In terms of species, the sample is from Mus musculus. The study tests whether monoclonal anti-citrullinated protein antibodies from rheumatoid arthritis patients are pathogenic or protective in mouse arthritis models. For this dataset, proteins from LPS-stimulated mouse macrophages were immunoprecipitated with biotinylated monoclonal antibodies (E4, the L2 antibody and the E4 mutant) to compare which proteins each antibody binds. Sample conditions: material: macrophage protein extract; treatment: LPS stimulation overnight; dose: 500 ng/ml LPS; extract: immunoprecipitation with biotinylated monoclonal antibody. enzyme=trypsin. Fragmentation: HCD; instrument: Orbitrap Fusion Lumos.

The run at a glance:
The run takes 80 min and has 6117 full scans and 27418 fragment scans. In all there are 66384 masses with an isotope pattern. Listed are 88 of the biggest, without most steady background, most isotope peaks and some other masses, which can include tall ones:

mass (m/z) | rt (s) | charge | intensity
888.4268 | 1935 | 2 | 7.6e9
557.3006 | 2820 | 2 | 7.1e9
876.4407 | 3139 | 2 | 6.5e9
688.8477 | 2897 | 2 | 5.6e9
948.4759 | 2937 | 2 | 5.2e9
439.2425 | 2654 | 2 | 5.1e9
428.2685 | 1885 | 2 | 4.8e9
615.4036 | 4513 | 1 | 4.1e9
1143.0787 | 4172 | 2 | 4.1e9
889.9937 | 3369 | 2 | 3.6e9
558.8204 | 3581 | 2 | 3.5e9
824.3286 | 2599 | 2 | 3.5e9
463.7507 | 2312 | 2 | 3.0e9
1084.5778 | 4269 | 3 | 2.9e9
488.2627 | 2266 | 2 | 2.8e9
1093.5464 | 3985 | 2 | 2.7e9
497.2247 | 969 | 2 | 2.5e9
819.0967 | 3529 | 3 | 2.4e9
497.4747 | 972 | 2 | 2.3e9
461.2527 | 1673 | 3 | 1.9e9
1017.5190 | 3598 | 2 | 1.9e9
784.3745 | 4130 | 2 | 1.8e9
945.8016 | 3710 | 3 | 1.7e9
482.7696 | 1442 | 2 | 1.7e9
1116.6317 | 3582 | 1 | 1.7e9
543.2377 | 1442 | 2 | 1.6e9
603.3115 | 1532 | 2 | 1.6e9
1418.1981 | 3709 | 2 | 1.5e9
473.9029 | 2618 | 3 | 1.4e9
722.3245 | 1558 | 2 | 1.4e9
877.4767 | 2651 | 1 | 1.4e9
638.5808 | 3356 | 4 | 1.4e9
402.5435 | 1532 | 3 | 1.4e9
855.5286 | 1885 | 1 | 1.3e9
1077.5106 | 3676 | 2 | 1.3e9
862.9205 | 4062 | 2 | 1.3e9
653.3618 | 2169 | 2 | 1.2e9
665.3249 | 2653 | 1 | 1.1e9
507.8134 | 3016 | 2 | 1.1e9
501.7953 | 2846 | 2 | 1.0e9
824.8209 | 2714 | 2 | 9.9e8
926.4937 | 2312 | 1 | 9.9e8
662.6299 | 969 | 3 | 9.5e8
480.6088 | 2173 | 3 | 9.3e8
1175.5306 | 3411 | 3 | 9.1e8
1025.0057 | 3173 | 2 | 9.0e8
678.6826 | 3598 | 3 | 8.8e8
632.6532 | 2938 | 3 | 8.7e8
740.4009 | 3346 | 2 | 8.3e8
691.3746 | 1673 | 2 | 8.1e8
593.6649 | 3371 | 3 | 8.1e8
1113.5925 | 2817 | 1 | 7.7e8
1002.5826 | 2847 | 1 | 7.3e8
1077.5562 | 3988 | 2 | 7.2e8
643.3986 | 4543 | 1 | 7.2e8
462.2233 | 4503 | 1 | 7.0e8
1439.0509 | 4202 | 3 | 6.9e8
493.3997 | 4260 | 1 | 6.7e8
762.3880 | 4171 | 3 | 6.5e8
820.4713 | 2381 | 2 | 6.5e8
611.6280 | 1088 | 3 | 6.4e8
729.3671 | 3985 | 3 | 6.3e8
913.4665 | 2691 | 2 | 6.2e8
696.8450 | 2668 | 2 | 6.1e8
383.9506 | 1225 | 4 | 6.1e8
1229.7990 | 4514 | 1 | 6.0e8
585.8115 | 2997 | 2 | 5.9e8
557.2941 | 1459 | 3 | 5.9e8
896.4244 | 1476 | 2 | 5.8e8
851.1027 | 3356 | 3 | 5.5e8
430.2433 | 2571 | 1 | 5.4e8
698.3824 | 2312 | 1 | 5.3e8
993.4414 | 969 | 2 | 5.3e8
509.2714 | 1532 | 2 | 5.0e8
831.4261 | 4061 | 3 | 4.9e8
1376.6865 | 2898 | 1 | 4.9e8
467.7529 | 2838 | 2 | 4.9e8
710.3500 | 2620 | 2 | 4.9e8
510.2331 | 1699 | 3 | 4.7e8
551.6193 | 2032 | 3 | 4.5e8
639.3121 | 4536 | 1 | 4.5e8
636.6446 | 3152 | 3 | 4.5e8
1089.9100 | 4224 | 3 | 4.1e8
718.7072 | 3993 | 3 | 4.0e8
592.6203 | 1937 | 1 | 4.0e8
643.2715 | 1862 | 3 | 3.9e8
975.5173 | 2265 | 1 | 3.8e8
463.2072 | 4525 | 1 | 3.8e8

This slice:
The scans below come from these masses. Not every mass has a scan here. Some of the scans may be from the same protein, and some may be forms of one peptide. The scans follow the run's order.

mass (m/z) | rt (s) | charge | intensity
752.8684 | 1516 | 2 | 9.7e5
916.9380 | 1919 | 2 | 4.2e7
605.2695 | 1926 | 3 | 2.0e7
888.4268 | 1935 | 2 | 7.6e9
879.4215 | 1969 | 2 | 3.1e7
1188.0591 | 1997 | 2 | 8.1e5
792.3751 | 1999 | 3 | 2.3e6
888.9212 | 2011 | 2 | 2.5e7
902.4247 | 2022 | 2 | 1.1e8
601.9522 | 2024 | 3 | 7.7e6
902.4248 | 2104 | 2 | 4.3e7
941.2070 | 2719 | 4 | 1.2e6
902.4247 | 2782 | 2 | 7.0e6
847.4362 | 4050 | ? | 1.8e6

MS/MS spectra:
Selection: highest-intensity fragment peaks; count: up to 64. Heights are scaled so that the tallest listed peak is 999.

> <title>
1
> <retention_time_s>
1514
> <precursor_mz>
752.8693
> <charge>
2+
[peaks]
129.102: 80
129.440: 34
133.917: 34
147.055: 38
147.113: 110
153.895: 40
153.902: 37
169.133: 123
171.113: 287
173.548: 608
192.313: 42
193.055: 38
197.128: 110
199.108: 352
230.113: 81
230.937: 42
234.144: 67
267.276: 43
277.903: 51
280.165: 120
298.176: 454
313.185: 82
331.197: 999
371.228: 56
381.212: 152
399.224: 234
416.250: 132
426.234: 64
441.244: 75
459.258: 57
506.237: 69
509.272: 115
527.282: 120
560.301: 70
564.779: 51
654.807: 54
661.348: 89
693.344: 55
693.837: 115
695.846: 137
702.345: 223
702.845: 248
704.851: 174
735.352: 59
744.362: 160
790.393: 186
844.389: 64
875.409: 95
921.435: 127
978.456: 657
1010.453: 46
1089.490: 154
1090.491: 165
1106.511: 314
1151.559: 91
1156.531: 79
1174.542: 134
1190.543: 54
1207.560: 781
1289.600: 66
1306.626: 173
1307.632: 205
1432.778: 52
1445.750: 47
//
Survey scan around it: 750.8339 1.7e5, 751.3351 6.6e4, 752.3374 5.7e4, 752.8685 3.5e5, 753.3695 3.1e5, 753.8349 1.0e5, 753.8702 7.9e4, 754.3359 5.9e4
Labelled peaks: 147.113: y1 +K, 234.144: y2 +S, 331.197: y3 +P, 459.258: y4 +Q, 560.301: y5 +T, 661.348: y6 +T, 790.393: y7 +E, 921.435: y8 +M, 978.456: y9 +G, 1106.511: y10 +Q, 1207.560: y11 +T, 1306.626: y12 +V, 702.345: y13++ +P, 199.108: b2 +TP, 298.176: b3 +V, 399.224: b4 +T, 527.282: b5 +Q, 844.389: b8 +GME, 1174.542: b11 +TTQ, 129.102: y1-H2O, 313.185: y3-H2O, 441.244: y4-H2O, 1089.490: y10-NH3, 1190.543: y11-NH3, 1289.600: y12-NH3, 693.344: y13-H2O++, 693.837: y13-NH3++, 280.165: b3-H2O, 381.212: b4-H2O, 509.272: b5-H2O, 1156.531: b11-H2O, 171.113: a2, 371.228: a4, 744.362: prec-NH3++, 169.133: int(PV-CO), 197.128: int(PV), 230.113: int(TQ), 426.234: int(PVTQ), 702.845: y13++ isotope, 1090.491: y10-NH3 isotope, 1307.632: y12 isotope
Matches:
1. TPVTQGMETTQPSK (prob. 0.99)
Protein: Ig lambda-1 chain C region (P01843)

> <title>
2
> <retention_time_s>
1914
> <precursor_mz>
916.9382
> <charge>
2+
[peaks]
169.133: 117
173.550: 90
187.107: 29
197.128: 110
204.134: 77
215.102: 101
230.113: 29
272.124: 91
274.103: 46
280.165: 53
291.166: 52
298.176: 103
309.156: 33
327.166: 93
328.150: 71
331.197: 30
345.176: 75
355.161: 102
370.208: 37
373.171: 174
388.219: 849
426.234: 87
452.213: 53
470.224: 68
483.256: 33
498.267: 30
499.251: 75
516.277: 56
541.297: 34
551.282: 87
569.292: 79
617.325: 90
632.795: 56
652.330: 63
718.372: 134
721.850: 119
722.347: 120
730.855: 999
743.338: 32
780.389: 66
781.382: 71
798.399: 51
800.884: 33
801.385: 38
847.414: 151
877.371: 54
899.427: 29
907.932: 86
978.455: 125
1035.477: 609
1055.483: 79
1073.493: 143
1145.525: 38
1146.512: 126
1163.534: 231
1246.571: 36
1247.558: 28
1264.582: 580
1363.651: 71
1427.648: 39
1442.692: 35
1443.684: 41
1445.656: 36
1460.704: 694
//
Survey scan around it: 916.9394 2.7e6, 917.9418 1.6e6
Labelled peaks: -
Matches: unassigned

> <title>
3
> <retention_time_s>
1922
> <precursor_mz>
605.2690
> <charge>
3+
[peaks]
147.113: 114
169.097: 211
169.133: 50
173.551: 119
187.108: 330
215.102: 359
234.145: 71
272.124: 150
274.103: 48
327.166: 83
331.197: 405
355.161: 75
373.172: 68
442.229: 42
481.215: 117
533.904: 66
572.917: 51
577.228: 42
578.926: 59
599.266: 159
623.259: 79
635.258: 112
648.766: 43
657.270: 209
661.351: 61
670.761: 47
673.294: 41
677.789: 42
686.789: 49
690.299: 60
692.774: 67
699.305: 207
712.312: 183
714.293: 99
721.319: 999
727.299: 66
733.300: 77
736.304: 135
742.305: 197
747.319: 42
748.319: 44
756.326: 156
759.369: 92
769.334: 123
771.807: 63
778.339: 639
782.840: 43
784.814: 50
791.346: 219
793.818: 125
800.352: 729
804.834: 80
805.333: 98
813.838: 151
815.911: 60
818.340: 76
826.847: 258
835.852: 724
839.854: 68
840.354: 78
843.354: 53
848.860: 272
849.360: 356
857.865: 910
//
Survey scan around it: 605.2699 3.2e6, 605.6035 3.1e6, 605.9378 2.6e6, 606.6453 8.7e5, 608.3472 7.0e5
Compared with scan 1, the neutral mass is about 309.06 Da heavier. Recurring here: that scan's y1, y2, y3 and y6.
Labelled peaks: 147.113: y1 +K, 234.145: y2 +S, 331.197: y3 +P, 661.351: y6 +TTQ, 623.259: y11++, 721.319: y13++ +PV, 800.352: y15++ +GT, 533.904: y15+++, 857.865: y16++ +D, 215.102: b2 +VD, 272.124: b3 +G, 373.172: b4 +T, 442.229: y4-NH3, 712.312: y13-H2O++, 791.346: y15-H2O++, 848.860: y16-H2O++, 849.360: y16-NH3++, 355.161: b4-H2O, 187.108: a2, 599.266: prec-H2O+++, 274.103: int(DGT), 327.166: int(TQP)
Matches:
1. VDGTPVTQGMETTQPSK, carrying a calcium ion in place of two protons (+37.947 Da) at an undetermined site (prob. 0.90)
Protein: Ig lambda-1 chain C region (P01843)

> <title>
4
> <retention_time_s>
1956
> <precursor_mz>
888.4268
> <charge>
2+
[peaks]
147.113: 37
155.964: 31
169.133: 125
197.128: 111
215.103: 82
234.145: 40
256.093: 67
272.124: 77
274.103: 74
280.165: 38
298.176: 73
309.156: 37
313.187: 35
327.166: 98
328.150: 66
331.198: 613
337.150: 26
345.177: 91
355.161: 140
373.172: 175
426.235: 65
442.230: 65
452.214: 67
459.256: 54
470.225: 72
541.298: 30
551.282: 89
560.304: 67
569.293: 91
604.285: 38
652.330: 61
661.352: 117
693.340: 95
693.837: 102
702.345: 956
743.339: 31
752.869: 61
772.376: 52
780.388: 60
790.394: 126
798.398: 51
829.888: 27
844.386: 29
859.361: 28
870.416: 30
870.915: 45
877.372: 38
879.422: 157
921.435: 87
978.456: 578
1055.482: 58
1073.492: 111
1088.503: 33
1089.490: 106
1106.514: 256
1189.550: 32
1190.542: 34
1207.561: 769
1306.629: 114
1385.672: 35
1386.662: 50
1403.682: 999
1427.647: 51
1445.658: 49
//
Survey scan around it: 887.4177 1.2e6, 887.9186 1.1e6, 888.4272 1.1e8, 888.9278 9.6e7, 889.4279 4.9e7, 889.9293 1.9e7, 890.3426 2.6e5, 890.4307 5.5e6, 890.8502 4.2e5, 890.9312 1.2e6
Compared with scan 3, the neutral mass is about 37.95 Da lighter. Shared peaks include that scan's b2, b3, b4, y1, y2, y3 and y6. Moved by the same mass, divided by the ion's charge: scan 3's y11++ to 604.285, y13++ to 702.345.
Labelled peaks: 147.113: y1 +K, 234.145: y2 +S, 331.198: y3 +P, 459.256: y4 +Q, 560.304: y5 +T, 661.352: y6 +T, 790.394: y7 +E, 921.435: y8 +M, 978.456: y9 +G, 1106.514: y10 +Q, 1207.561: y11 +T, 604.285: y11++, 1306.629: y12 +V, 1403.682: y13 +P, 702.345: y13++, 752.869: y14++ +T, 215.103: b2 +VD, 272.124: b3 +G, 373.172: b4 +T, 470.225: b5 +P, 569.293: b6 +V, 798.398: b8 +TQ, 1445.658: b14, 313.187: y3-H2O, 442.230: y4-NH3, 772.376: y7-H2O, 1088.503: y10-H2O, 1089.490: y10-NH3, 1189.550: y11-H2O, 1190.542: y11-NH3, 1385.672: y13-H2O, 1386.662: y13-NH3, 693.340: y13-H2O++, 693.837: y13-NH3++, 829.888: y16-H2O++, 355.161: b4-H2O, 452.214: b5-H2O, 551.282: b6-H2O, 652.330: b7-H2O, 780.388: b8-H2O, 1427.647: b14-H2O, 345.177: a4, 541.298: a6, 879.422: prec-H2O++, 169.133: int(PV-CO), 197.128: int(PV), 256.093: int(DGT-H2O), 274.103: int(DGT), 280.165: int(TPV-H2O), 298.176: int(TPV), 309.156: int(TQP-H2O), 327.166: int(TQP), 426.235: int(PVTQ)
Matches:
1. VDGTPVTQGMETTQPSK (prob. 0.99)
Protein: Ig lambda-1 chain C region (P01843)

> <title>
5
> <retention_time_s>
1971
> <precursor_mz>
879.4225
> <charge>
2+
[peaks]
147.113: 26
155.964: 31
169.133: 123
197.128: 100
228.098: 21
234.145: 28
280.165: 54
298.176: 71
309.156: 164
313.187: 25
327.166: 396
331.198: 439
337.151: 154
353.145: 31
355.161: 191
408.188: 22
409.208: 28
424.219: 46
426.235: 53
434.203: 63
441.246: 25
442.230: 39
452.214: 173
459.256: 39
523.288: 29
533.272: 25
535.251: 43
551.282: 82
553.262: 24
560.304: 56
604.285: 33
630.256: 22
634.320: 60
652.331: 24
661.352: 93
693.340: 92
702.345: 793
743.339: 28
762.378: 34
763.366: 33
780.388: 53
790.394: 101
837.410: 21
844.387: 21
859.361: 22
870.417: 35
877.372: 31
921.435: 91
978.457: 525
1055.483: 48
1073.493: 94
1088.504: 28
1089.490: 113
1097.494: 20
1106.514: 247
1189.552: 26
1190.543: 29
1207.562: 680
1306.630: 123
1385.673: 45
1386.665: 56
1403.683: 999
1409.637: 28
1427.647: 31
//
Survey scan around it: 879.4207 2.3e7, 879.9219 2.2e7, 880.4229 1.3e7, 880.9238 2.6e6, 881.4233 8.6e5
Relative to scan 4, the neutral mass is about 18.01 Da lighter. Shared peaks include that scan's y8, y9, y10, y11, y11++, y12, y13 and y13++. Shifted by that mass: scan 4's b4 to 355.161, b5 to 452.214, b6 to 551.282, b8 to 780.388, b14 to 1427.647.
Labelled peaks: 147.113: y1 +K, 234.145: y2 +S, 331.198: y3 +P, 459.256: y4 +Q, 560.304: y5 +T, 661.352: y6 +T, 790.394: y7 +E, 921.435: y8 +M, 978.457: y9 +G, 1106.514: y10 +Q, 1207.562: y11 +T, 604.285: y11++, 1306.630: y12 +V, 1403.683: y13 +P, 702.345: y13++, 355.161: b4, 452.214: b5 +P, 551.282: b6 +V, 652.331: b7 +T, 780.388: b8 +Q, 837.410: b9 +G, 1097.494: b11 +ME, 1427.647: b14 +TTQ, 313.187: y3-H2O, 441.246: y4-H2O, 442.230: y4-NH3, 1088.504: y10-H2O, 1089.490: y10-NH3, 1189.552: y11-H2O, 1190.543: y11-NH3, 1385.673: y13-H2O, 1386.665: y13-NH3, 693.340: y13-H2O++, 337.151: b4-H2O, 434.203: b5-H2O, 533.272: b6-H2O, 634.320: b7-H2O, 762.378: b8-H2O, 763.366: b8-NH3, 1409.637: b14-H2O, 327.166: a4, 424.219: a5, 523.288: a6, 870.417: prec-H2O++, 169.133: int(PV-CO), 197.128: int(PV), 280.165: int(TPV-H2O), 298.176: int(TPV), 353.145: int(D(-18.01)GTP), 426.235: int(PVTQ)
Matches:
1. VD(-18.01)GTPVTQGMETTQPSK (prob. 0.65)
2. VDGT(-18.01)PVTQGMETTQPSK (prob. 0.20)
The fragments leave the site open.
Protein: Ig lambda-1 chain C region (P01843)

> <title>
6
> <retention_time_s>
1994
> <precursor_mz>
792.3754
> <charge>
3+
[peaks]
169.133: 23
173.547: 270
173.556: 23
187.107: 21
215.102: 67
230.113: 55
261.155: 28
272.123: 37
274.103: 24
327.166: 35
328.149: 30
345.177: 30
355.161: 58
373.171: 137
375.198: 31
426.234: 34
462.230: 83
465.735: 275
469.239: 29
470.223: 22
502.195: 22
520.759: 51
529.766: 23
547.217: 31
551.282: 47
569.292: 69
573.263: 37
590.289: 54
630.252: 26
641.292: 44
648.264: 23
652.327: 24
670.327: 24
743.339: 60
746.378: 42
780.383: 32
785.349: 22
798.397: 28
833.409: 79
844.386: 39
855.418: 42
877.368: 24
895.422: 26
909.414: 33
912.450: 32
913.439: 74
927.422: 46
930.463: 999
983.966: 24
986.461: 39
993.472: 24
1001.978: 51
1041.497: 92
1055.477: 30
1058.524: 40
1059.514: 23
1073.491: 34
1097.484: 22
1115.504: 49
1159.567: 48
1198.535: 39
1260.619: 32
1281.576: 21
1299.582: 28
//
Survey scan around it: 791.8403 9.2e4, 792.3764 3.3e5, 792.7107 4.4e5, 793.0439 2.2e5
Against scan 4, this peptide measures about 599.27 Da heavier. Shared peaks include scan 4's b2, b3, b4, b5, b6 and b8. Shifted by that mass: that scan's y1 to 746.378 (y6 here), y2 to 833.409 (y7 here), y3 to 930.463 (y8 here), y4 to 1058.524 (y9 here), y5 to 1159.567 (y10 here).
Labelled peaks: 261.155: y2 +NK, 375.198: y3 +N, 462.230: y4 +S, 590.289: y5 +Q, 746.378: y6 +K(+27.99), 833.409: y7 +S, 930.463: y8 +P, 465.735: y8++, 1058.524: y9 +Q, 529.766: y9++, 1159.567: y10 +T, 1260.619: y11 +T, 1001.978: y18++, 215.102: b2 +VD, 272.123: b3 +G, 373.171: b4 +T, 470.223: b5 +P, 569.292: b6 +V, 798.397: b8 +TQ, 855.418: b9 +G, 986.461: b10 +M, 1115.504: b11 +E, 573.263: y5-NH3, 912.450: y8-H2O, 913.439: y8-NH3, 1041.497: y9-NH3, 520.759: y9-H2O++, 844.386: y15-H2O++, 993.472: y18-NH3++, 355.161: b4-H2O, 551.282: b6-H2O, 652.327: b7-H2O, 780.383: b8-H2O, 1097.484: b11-H2O, 1198.535: b12-H2O, 1299.582: b13-H2O, 187.107: a2, 345.177: a4, 230.113: int(TQ), 274.103: int(DGT), 327.166: int(TQP), 426.234: int(PVTQ), 469.239: int(QPSK(+27.99))
Matches:
1. VDGTPVTQGMETTQPSK(+27.99)QSNNK (prob. 0.90)
Protein: Ig lambda-1 chain C region (P01843)

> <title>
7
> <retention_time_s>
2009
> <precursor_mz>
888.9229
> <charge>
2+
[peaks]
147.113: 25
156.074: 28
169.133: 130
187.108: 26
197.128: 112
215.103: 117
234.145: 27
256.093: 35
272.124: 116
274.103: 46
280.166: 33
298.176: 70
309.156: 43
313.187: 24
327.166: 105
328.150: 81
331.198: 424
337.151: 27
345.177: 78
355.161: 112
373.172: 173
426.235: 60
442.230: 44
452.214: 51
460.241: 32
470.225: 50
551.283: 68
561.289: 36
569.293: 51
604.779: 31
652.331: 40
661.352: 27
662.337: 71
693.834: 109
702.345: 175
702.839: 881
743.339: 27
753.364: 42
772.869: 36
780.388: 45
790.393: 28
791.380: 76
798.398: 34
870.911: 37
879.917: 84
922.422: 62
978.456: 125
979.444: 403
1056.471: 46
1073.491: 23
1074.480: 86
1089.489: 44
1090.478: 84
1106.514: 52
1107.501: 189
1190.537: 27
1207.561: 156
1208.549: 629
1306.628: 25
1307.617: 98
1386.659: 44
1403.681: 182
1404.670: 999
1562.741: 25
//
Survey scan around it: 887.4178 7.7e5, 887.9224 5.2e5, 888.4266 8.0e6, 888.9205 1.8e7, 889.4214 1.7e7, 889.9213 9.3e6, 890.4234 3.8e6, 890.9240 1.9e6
Against scan 4, the neutral mass is about 0.99 Da heavier. Recurring here: scan 4's b3, b4, b5, b6, b8, y1, y2 and y3. Moved by the same mass: scan 4's y4 to 460.241, y5 to 561.289, y6 to 662.337, y7 to 791.380, y8 to 922.422.
Labelled peaks: 147.113: y1 +K, 234.145: y2 +S, 331.198: y3 +P, 460.241: y4 +Q(+0.98), 561.289: y5 +T, 662.337: y6 +T, 791.380: y7 +E, 922.422: y8 +M, 979.444: y9 +G, 1107.501: y10 +Q, 1208.549: y11 +T, 604.779: y11++, 1307.617: y12 +V, 1404.670: y13 +P, 702.839: y13++, 753.364: y14++ +T, 1562.741: y15 +G, 215.103: b2 +VD, 272.124: b3 +G, 373.172: b4 +T, 470.225: b5 +P, 569.293: b6 +V, 798.398: b8 +TQ, 313.187: y3-H2O, 442.230: y4-H2O, 1089.489: y10-H2O, 1090.478: y10-NH3, 1190.537: y11-H2O, 1386.659: y13-H2O, 693.834: y13-H2O++, 772.869: y15-H2O++, 355.161: b4-H2O, 452.214: b5-H2O, 551.283: b6-H2O, 652.331: b7-H2O, 780.388: b8-H2O, 187.108: a2, 345.177: a4, 879.917: prec-H2O++, 169.133: int(PV-CO), 197.128: int(PV), 256.093: int(DGT-H2O), 274.103: int(DGT), 280.166: int(TPV-H2O), 298.176: int(TPV), 328.150: int(TQ(+0.98)P), 426.235: int(PVTQ)
Matches:
1. VDGTPVTQGMETTQ(+0.98)PSK (prob. 0.99)
Protein: Ig lambda-1 chain C region (P01843)

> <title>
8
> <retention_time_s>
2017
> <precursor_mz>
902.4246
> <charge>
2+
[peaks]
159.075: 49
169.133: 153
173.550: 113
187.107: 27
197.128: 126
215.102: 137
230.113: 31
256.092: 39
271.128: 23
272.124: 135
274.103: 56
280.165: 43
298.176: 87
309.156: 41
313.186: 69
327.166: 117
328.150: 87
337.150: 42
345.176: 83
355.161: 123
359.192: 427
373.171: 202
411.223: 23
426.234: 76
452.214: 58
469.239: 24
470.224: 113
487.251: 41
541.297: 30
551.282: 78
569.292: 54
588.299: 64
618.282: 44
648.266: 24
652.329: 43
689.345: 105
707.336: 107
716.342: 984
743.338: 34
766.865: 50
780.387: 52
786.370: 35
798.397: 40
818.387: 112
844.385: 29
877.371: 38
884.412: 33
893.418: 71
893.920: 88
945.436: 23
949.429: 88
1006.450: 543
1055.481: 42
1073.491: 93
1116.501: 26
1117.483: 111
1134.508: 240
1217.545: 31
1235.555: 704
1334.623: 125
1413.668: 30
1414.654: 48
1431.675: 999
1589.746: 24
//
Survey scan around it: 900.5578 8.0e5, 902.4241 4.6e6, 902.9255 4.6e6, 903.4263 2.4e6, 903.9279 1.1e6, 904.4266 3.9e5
Relative to scan 4, this peptide measures about 28.00 Da heavier. The peaks in common include scan 4's b2, b3, b4, b5, b6 and b8. Moved by the same mass: scan 4's y3 to 359.192, y4 to 487.251, y5 to 588.299, y6 to 689.345, y7 to 818.387.
Labelled peaks: 359.192: y3 +PS(+27.99)K, 487.251: y4 +Q, 588.299: y5 +T, 689.345: y6 +T, 818.387: y7 +E, 949.429: y8 +M, 1006.450: y9 +G, 1134.508: y10 +Q, 1235.555: y11 +T, 618.282: y11++, 1334.623: y12 +V, 1431.675: y13 +P, 716.342: y13++, 766.865: y14++ +T, 1589.746: y15 +G, 215.102: b2 +VD, 272.124: b3 +G, 373.171: b4 +T, 470.224: b5 +P, 569.292: b6 +V, 798.397: b8 +TQ, 469.239: y4-H2O, 1116.501: y10-H2O, 1117.483: y10-NH3, 1217.545: y11-H2O, 1413.668: y13-H2O, 1414.654: y13-NH3, 707.336: y13-H2O++, 786.370: y15-H2O++, 355.161: b4-H2O, 452.214: b5-H2O, 551.282: b6-H2O, 652.329: b7-H2O, 780.387: b8-H2O, 187.107: a2, 345.176: a4, 541.297: a6, 893.418: prec-H2O++, 159.075: int(GT), 169.133: int(PV-CO), 197.128: int(PV), 230.113: int(TQ), 256.092: int(DGT-H2O), 274.103: int(DGT), 280.165: int(TPV-H2O), 298.176: int(TPV), 309.156: int(TQP-H2O), 327.166: int(TQP), 426.234: int(PVTQ), 893.920: prec-H2O++ isotope
Matches:
1. VDGTPVTQGMETTQPS(+27.99)K (prob. 0.90)
Protein: Ig lambda-1 chain C region (P01843)

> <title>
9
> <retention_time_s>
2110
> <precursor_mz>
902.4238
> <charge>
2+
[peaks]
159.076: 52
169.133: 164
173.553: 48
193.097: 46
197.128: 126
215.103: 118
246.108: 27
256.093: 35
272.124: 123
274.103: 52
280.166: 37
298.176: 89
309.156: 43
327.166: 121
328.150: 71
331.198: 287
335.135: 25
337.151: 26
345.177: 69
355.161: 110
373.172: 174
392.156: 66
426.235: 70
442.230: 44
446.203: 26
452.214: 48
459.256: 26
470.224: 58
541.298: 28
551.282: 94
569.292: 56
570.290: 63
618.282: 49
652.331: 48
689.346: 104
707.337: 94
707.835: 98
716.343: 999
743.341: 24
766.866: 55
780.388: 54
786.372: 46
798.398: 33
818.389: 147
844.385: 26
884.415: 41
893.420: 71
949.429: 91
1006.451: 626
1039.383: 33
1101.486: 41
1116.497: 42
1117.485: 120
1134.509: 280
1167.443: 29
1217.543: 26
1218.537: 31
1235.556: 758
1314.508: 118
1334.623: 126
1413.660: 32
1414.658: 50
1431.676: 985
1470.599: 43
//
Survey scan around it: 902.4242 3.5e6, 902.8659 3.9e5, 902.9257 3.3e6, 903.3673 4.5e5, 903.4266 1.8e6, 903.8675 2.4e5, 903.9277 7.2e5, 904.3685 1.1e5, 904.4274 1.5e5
Same precursor as scan 8, but 2 min later. A modification may sit on another residue here, which would move the fragments between the two sites. The peaks in common include scan 8's y9, y10, y11, y11++, y12, y13, y13++ and y14++.
Labelled peaks: 331.198: y3 +PSK, 459.256: y4 +Q, 689.346: y6 +TT(+27.99), 818.389: y7 +E, 949.429: y8 +M, 1006.451: y9 +G, 1134.509: y10 +Q, 1235.556: y11 +T, 618.282: y11++, 1334.623: y12 +V, 1431.676: y13 +P, 716.343: y13++, 766.866: y14++ +T, 215.103: b2 +VD, 272.124: b3 +G, 373.172: b4 +T, 470.224: b5 +P, 569.292: b6 +V, 798.398: b8 +TQ, 442.230: y4-NH3, 570.290: y5-H2O, 1116.497: y10-H2O, 1117.485: y10-NH3, 1217.543: y11-H2O, 1218.537: y11-NH3, 1413.660: y13-H2O, 1414.658: y13-NH3, 707.337: y13-H2O++, 707.835: y13-NH3++, 786.372: y15-H2O++, 844.385: y16-NH3++, 355.161: b4-H2O, 452.214: b5-H2O, 551.282: b6-H2O, 652.331: b7-H2O, 780.388: b8-H2O, 345.177: a4, 541.298: a6, 893.420: prec-H2O++, 159.076: int(GT), 169.133: int(PV-CO), 197.128: int(PV), 256.093: int(DGT-H2O), 274.103: int(DGT), 280.166: int(TPV-H2O), 298.176: int(TPV), 426.235: int(PVTQ)
Matches:
1. VDGTPVTQGMETT(+27.99)QPSK (prob. 0.60)
2. VDGTPVTQGMET(+27.99)TQPSK (prob. 0.30)
The fragments leave the site open.
Protein: Ig lambda-1 chain C region (P01843)

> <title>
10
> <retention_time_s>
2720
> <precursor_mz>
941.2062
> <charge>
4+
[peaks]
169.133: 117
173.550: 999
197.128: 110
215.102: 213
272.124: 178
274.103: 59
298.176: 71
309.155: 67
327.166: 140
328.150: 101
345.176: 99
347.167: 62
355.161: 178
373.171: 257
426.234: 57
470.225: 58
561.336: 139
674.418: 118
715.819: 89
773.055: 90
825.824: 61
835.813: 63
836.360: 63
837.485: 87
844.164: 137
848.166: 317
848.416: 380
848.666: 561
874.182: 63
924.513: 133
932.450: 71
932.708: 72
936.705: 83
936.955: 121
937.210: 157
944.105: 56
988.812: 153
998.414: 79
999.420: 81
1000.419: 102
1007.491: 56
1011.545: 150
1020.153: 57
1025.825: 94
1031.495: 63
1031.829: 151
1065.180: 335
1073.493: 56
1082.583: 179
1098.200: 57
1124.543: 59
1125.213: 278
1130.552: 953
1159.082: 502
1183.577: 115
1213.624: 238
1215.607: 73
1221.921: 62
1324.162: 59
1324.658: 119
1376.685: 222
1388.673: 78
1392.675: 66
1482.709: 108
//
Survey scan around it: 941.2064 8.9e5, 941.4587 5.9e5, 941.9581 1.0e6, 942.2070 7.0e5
Labelled peaks: 561.336: y5, 674.418: y6 +L, 837.485: y7 +Y, 924.513: y8 +S, 1011.545: y9 +S, 1082.583: y10 +A, 1213.624: y11 +M, 1376.685: y12 +Y, 1159.082: y20++, 773.055: y20+++, 1324.162: y23++ +TTQ, 1388.673: y24++ +E, 1482.709: y26++ +GM, 988.812: y26+++, 1031.495: y27+++ +Q, 1065.180: y28+++ +T, 1098.200: y29+++ +V, 1130.552: y30+++ +P, 215.102: b2 +VD, 272.124: b3 +G, 373.171: b4 +T, 470.225: b5 +P, 355.161: b4-H2O, 345.176: a4, 936.705: prec-H2O++++, 936.955: prec-NH3++++, 169.133: int(PV-CO), 197.128: int(PV), 274.103: int(DGT), 298.176: int(TPV), 309.155: int(TQP-H2O), 327.166: int(TQP), 426.234: int(PVTQ), 937.210: prec-NH3++++ isotope, 1031.829: y27+++ isotope, 1324.658: y23++ isotope
Matches:
1. VDGTPVTQGMETTQPSKQSNNK(+57.02)YMASSYLTLTAR (prob. 0.35)
2. VDGTPVTQGMETTQPSK(+57.02)QSNNKYMASSYLTLTAR (prob. 0.35)
The fragments leave the site open.
Protein: Ig lambda-1 chain C region (P01843), if the peptide is right

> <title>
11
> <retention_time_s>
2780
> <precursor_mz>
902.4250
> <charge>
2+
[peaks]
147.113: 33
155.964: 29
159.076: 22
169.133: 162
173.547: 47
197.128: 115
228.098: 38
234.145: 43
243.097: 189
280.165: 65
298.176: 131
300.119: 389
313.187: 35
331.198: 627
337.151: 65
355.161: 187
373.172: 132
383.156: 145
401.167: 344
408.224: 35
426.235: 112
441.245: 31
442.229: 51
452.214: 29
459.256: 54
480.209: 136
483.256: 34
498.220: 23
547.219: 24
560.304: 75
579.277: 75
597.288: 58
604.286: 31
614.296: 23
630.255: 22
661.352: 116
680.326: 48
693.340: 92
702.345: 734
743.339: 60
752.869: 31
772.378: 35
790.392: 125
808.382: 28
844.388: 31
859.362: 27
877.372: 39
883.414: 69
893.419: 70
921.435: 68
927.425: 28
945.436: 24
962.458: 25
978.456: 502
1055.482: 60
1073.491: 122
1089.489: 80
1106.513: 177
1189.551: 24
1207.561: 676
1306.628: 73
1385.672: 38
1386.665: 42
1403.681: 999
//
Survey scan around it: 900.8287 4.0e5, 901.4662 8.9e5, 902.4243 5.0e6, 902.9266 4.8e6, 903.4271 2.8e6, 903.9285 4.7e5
Relative to scan 4, this peptide measures about 28.00 Da heavier. The peaks in common include scan 4's y9, y10, y11, y11++, y12, y13, y13++ and y14++. Shifted by that mass: scan 4's b2 to 243.097, b3 to 300.119, b4 to 401.167, b5 to 498.220, b6 to 597.288.
Labelled peaks: 147.113: y1 +K, 234.145: y2 +S, 331.198: y3 +P, 459.256: y4 +Q, 560.304: y5 +T, 661.352: y6 +T, 790.392: y7 +E, 921.435: y8 +M, 978.456: y9 +G, 1106.513: y10 +Q, 1207.561: y11 +T, 604.286: y11++, 1306.628: y12 +V, 1403.681: y13 +P, 702.345: y13++, 752.869: y14++ +T, 243.097: b2 +(+27.99)-VD, 300.119: b3 +G, 401.167: b4 +T, 498.220: b5 +P, 597.288: b6 +V, 883.414: b9 +TQG, 313.187: y3-H2O, 441.245: y4-H2O, 442.229: y4-NH3, 772.378: y7-H2O, 452.214: y8-H2O++, 1089.489: y10-NH3, 1189.551: y11-H2O, 1385.672: y13-H2O, 1386.665: y13-NH3, 693.340: y13-H2O++, 383.156: b4-H2O, 480.209: b5-H2O, 579.277: b6-H2O, 680.326: b7-H2O, 808.382: b8-H2O, 373.172: a4, 893.419: prec-H2O++, 159.076: int(GT), 169.133: int(PV-CO), 197.128: int(PV), 280.165: int(TPV-H2O), 298.176: int(TPV), 426.235: int(PVTQ), 483.256: int(PVTQG), 614.296: int(PVTQGM)
Matches:
1. (+27.99)-VDGTPVTQGMETTQPSK (prob. 0.85)
Protein: Ig lambda-1 chain C region (P01843)

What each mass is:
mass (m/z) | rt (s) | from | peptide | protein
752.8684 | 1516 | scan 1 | TPVTQGMETTQPSK | Ig lambda-1 chain C region (P01843)
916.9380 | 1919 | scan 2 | not assigned | -
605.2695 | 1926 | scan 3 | VDGTPVTQGMETTQPSK, carrying a calcium ion in place of two protons (+37.947 Da) at an undetermined site | Ig lambda-1 chain C region (P01843)
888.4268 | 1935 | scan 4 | VDGTPVTQGMETTQPSK | Ig lambda-1 chain C region (P01843)
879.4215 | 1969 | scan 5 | VD(-18.01)GTPVTQGMETTQPSK (site uncertain) | Ig lambda-1 chain C region (P01843)
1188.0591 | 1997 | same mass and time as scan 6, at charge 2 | VDGTPVTQGMETTQPSK(+27.99)QSNNK | Ig lambda-1 chain C region (P01843)
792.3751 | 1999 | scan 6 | VDGTPVTQGMETTQPSK(+27.99)QSNNK | Ig lambda-1 chain C region (P01843)
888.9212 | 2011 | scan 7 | VDGTPVTQGMETTQ(+0.98)PSK | Ig lambda-1 chain C region (P01843)
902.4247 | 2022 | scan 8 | VDGTPVTQGMETTQPS(+27.99)K | Ig lambda-1 chain C region (P01843)
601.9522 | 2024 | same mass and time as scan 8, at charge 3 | VDGTPVTQGMETTQPS(+27.99)K | Ig lambda-1 chain C region (P01843)
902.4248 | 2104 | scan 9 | VDGTPVTQGMETT(+27.99)QPSK (site uncertain) | Ig lambda-1 chain C region (P01843)
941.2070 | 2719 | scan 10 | VDGTPVTQGMETTQPSKQSNNK(+57.02)YMASSYLTLTAR (only a guess) | Ig lambda-1 chain C region (P01843), if the peptide is right
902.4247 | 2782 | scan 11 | (+27.99)-VDGTPVTQGMETTQPSK | Ig lambda-1 chain C region (P01843)
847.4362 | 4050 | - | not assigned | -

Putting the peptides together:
- Scans 1, 3, 4, 5, 6, 7, 8, 9 and 11: 3 peptides of Ig lambda-1 chain C region (P01843). These scans cover residues 43-64 of its 105 residues. Scan 10 may belong here too.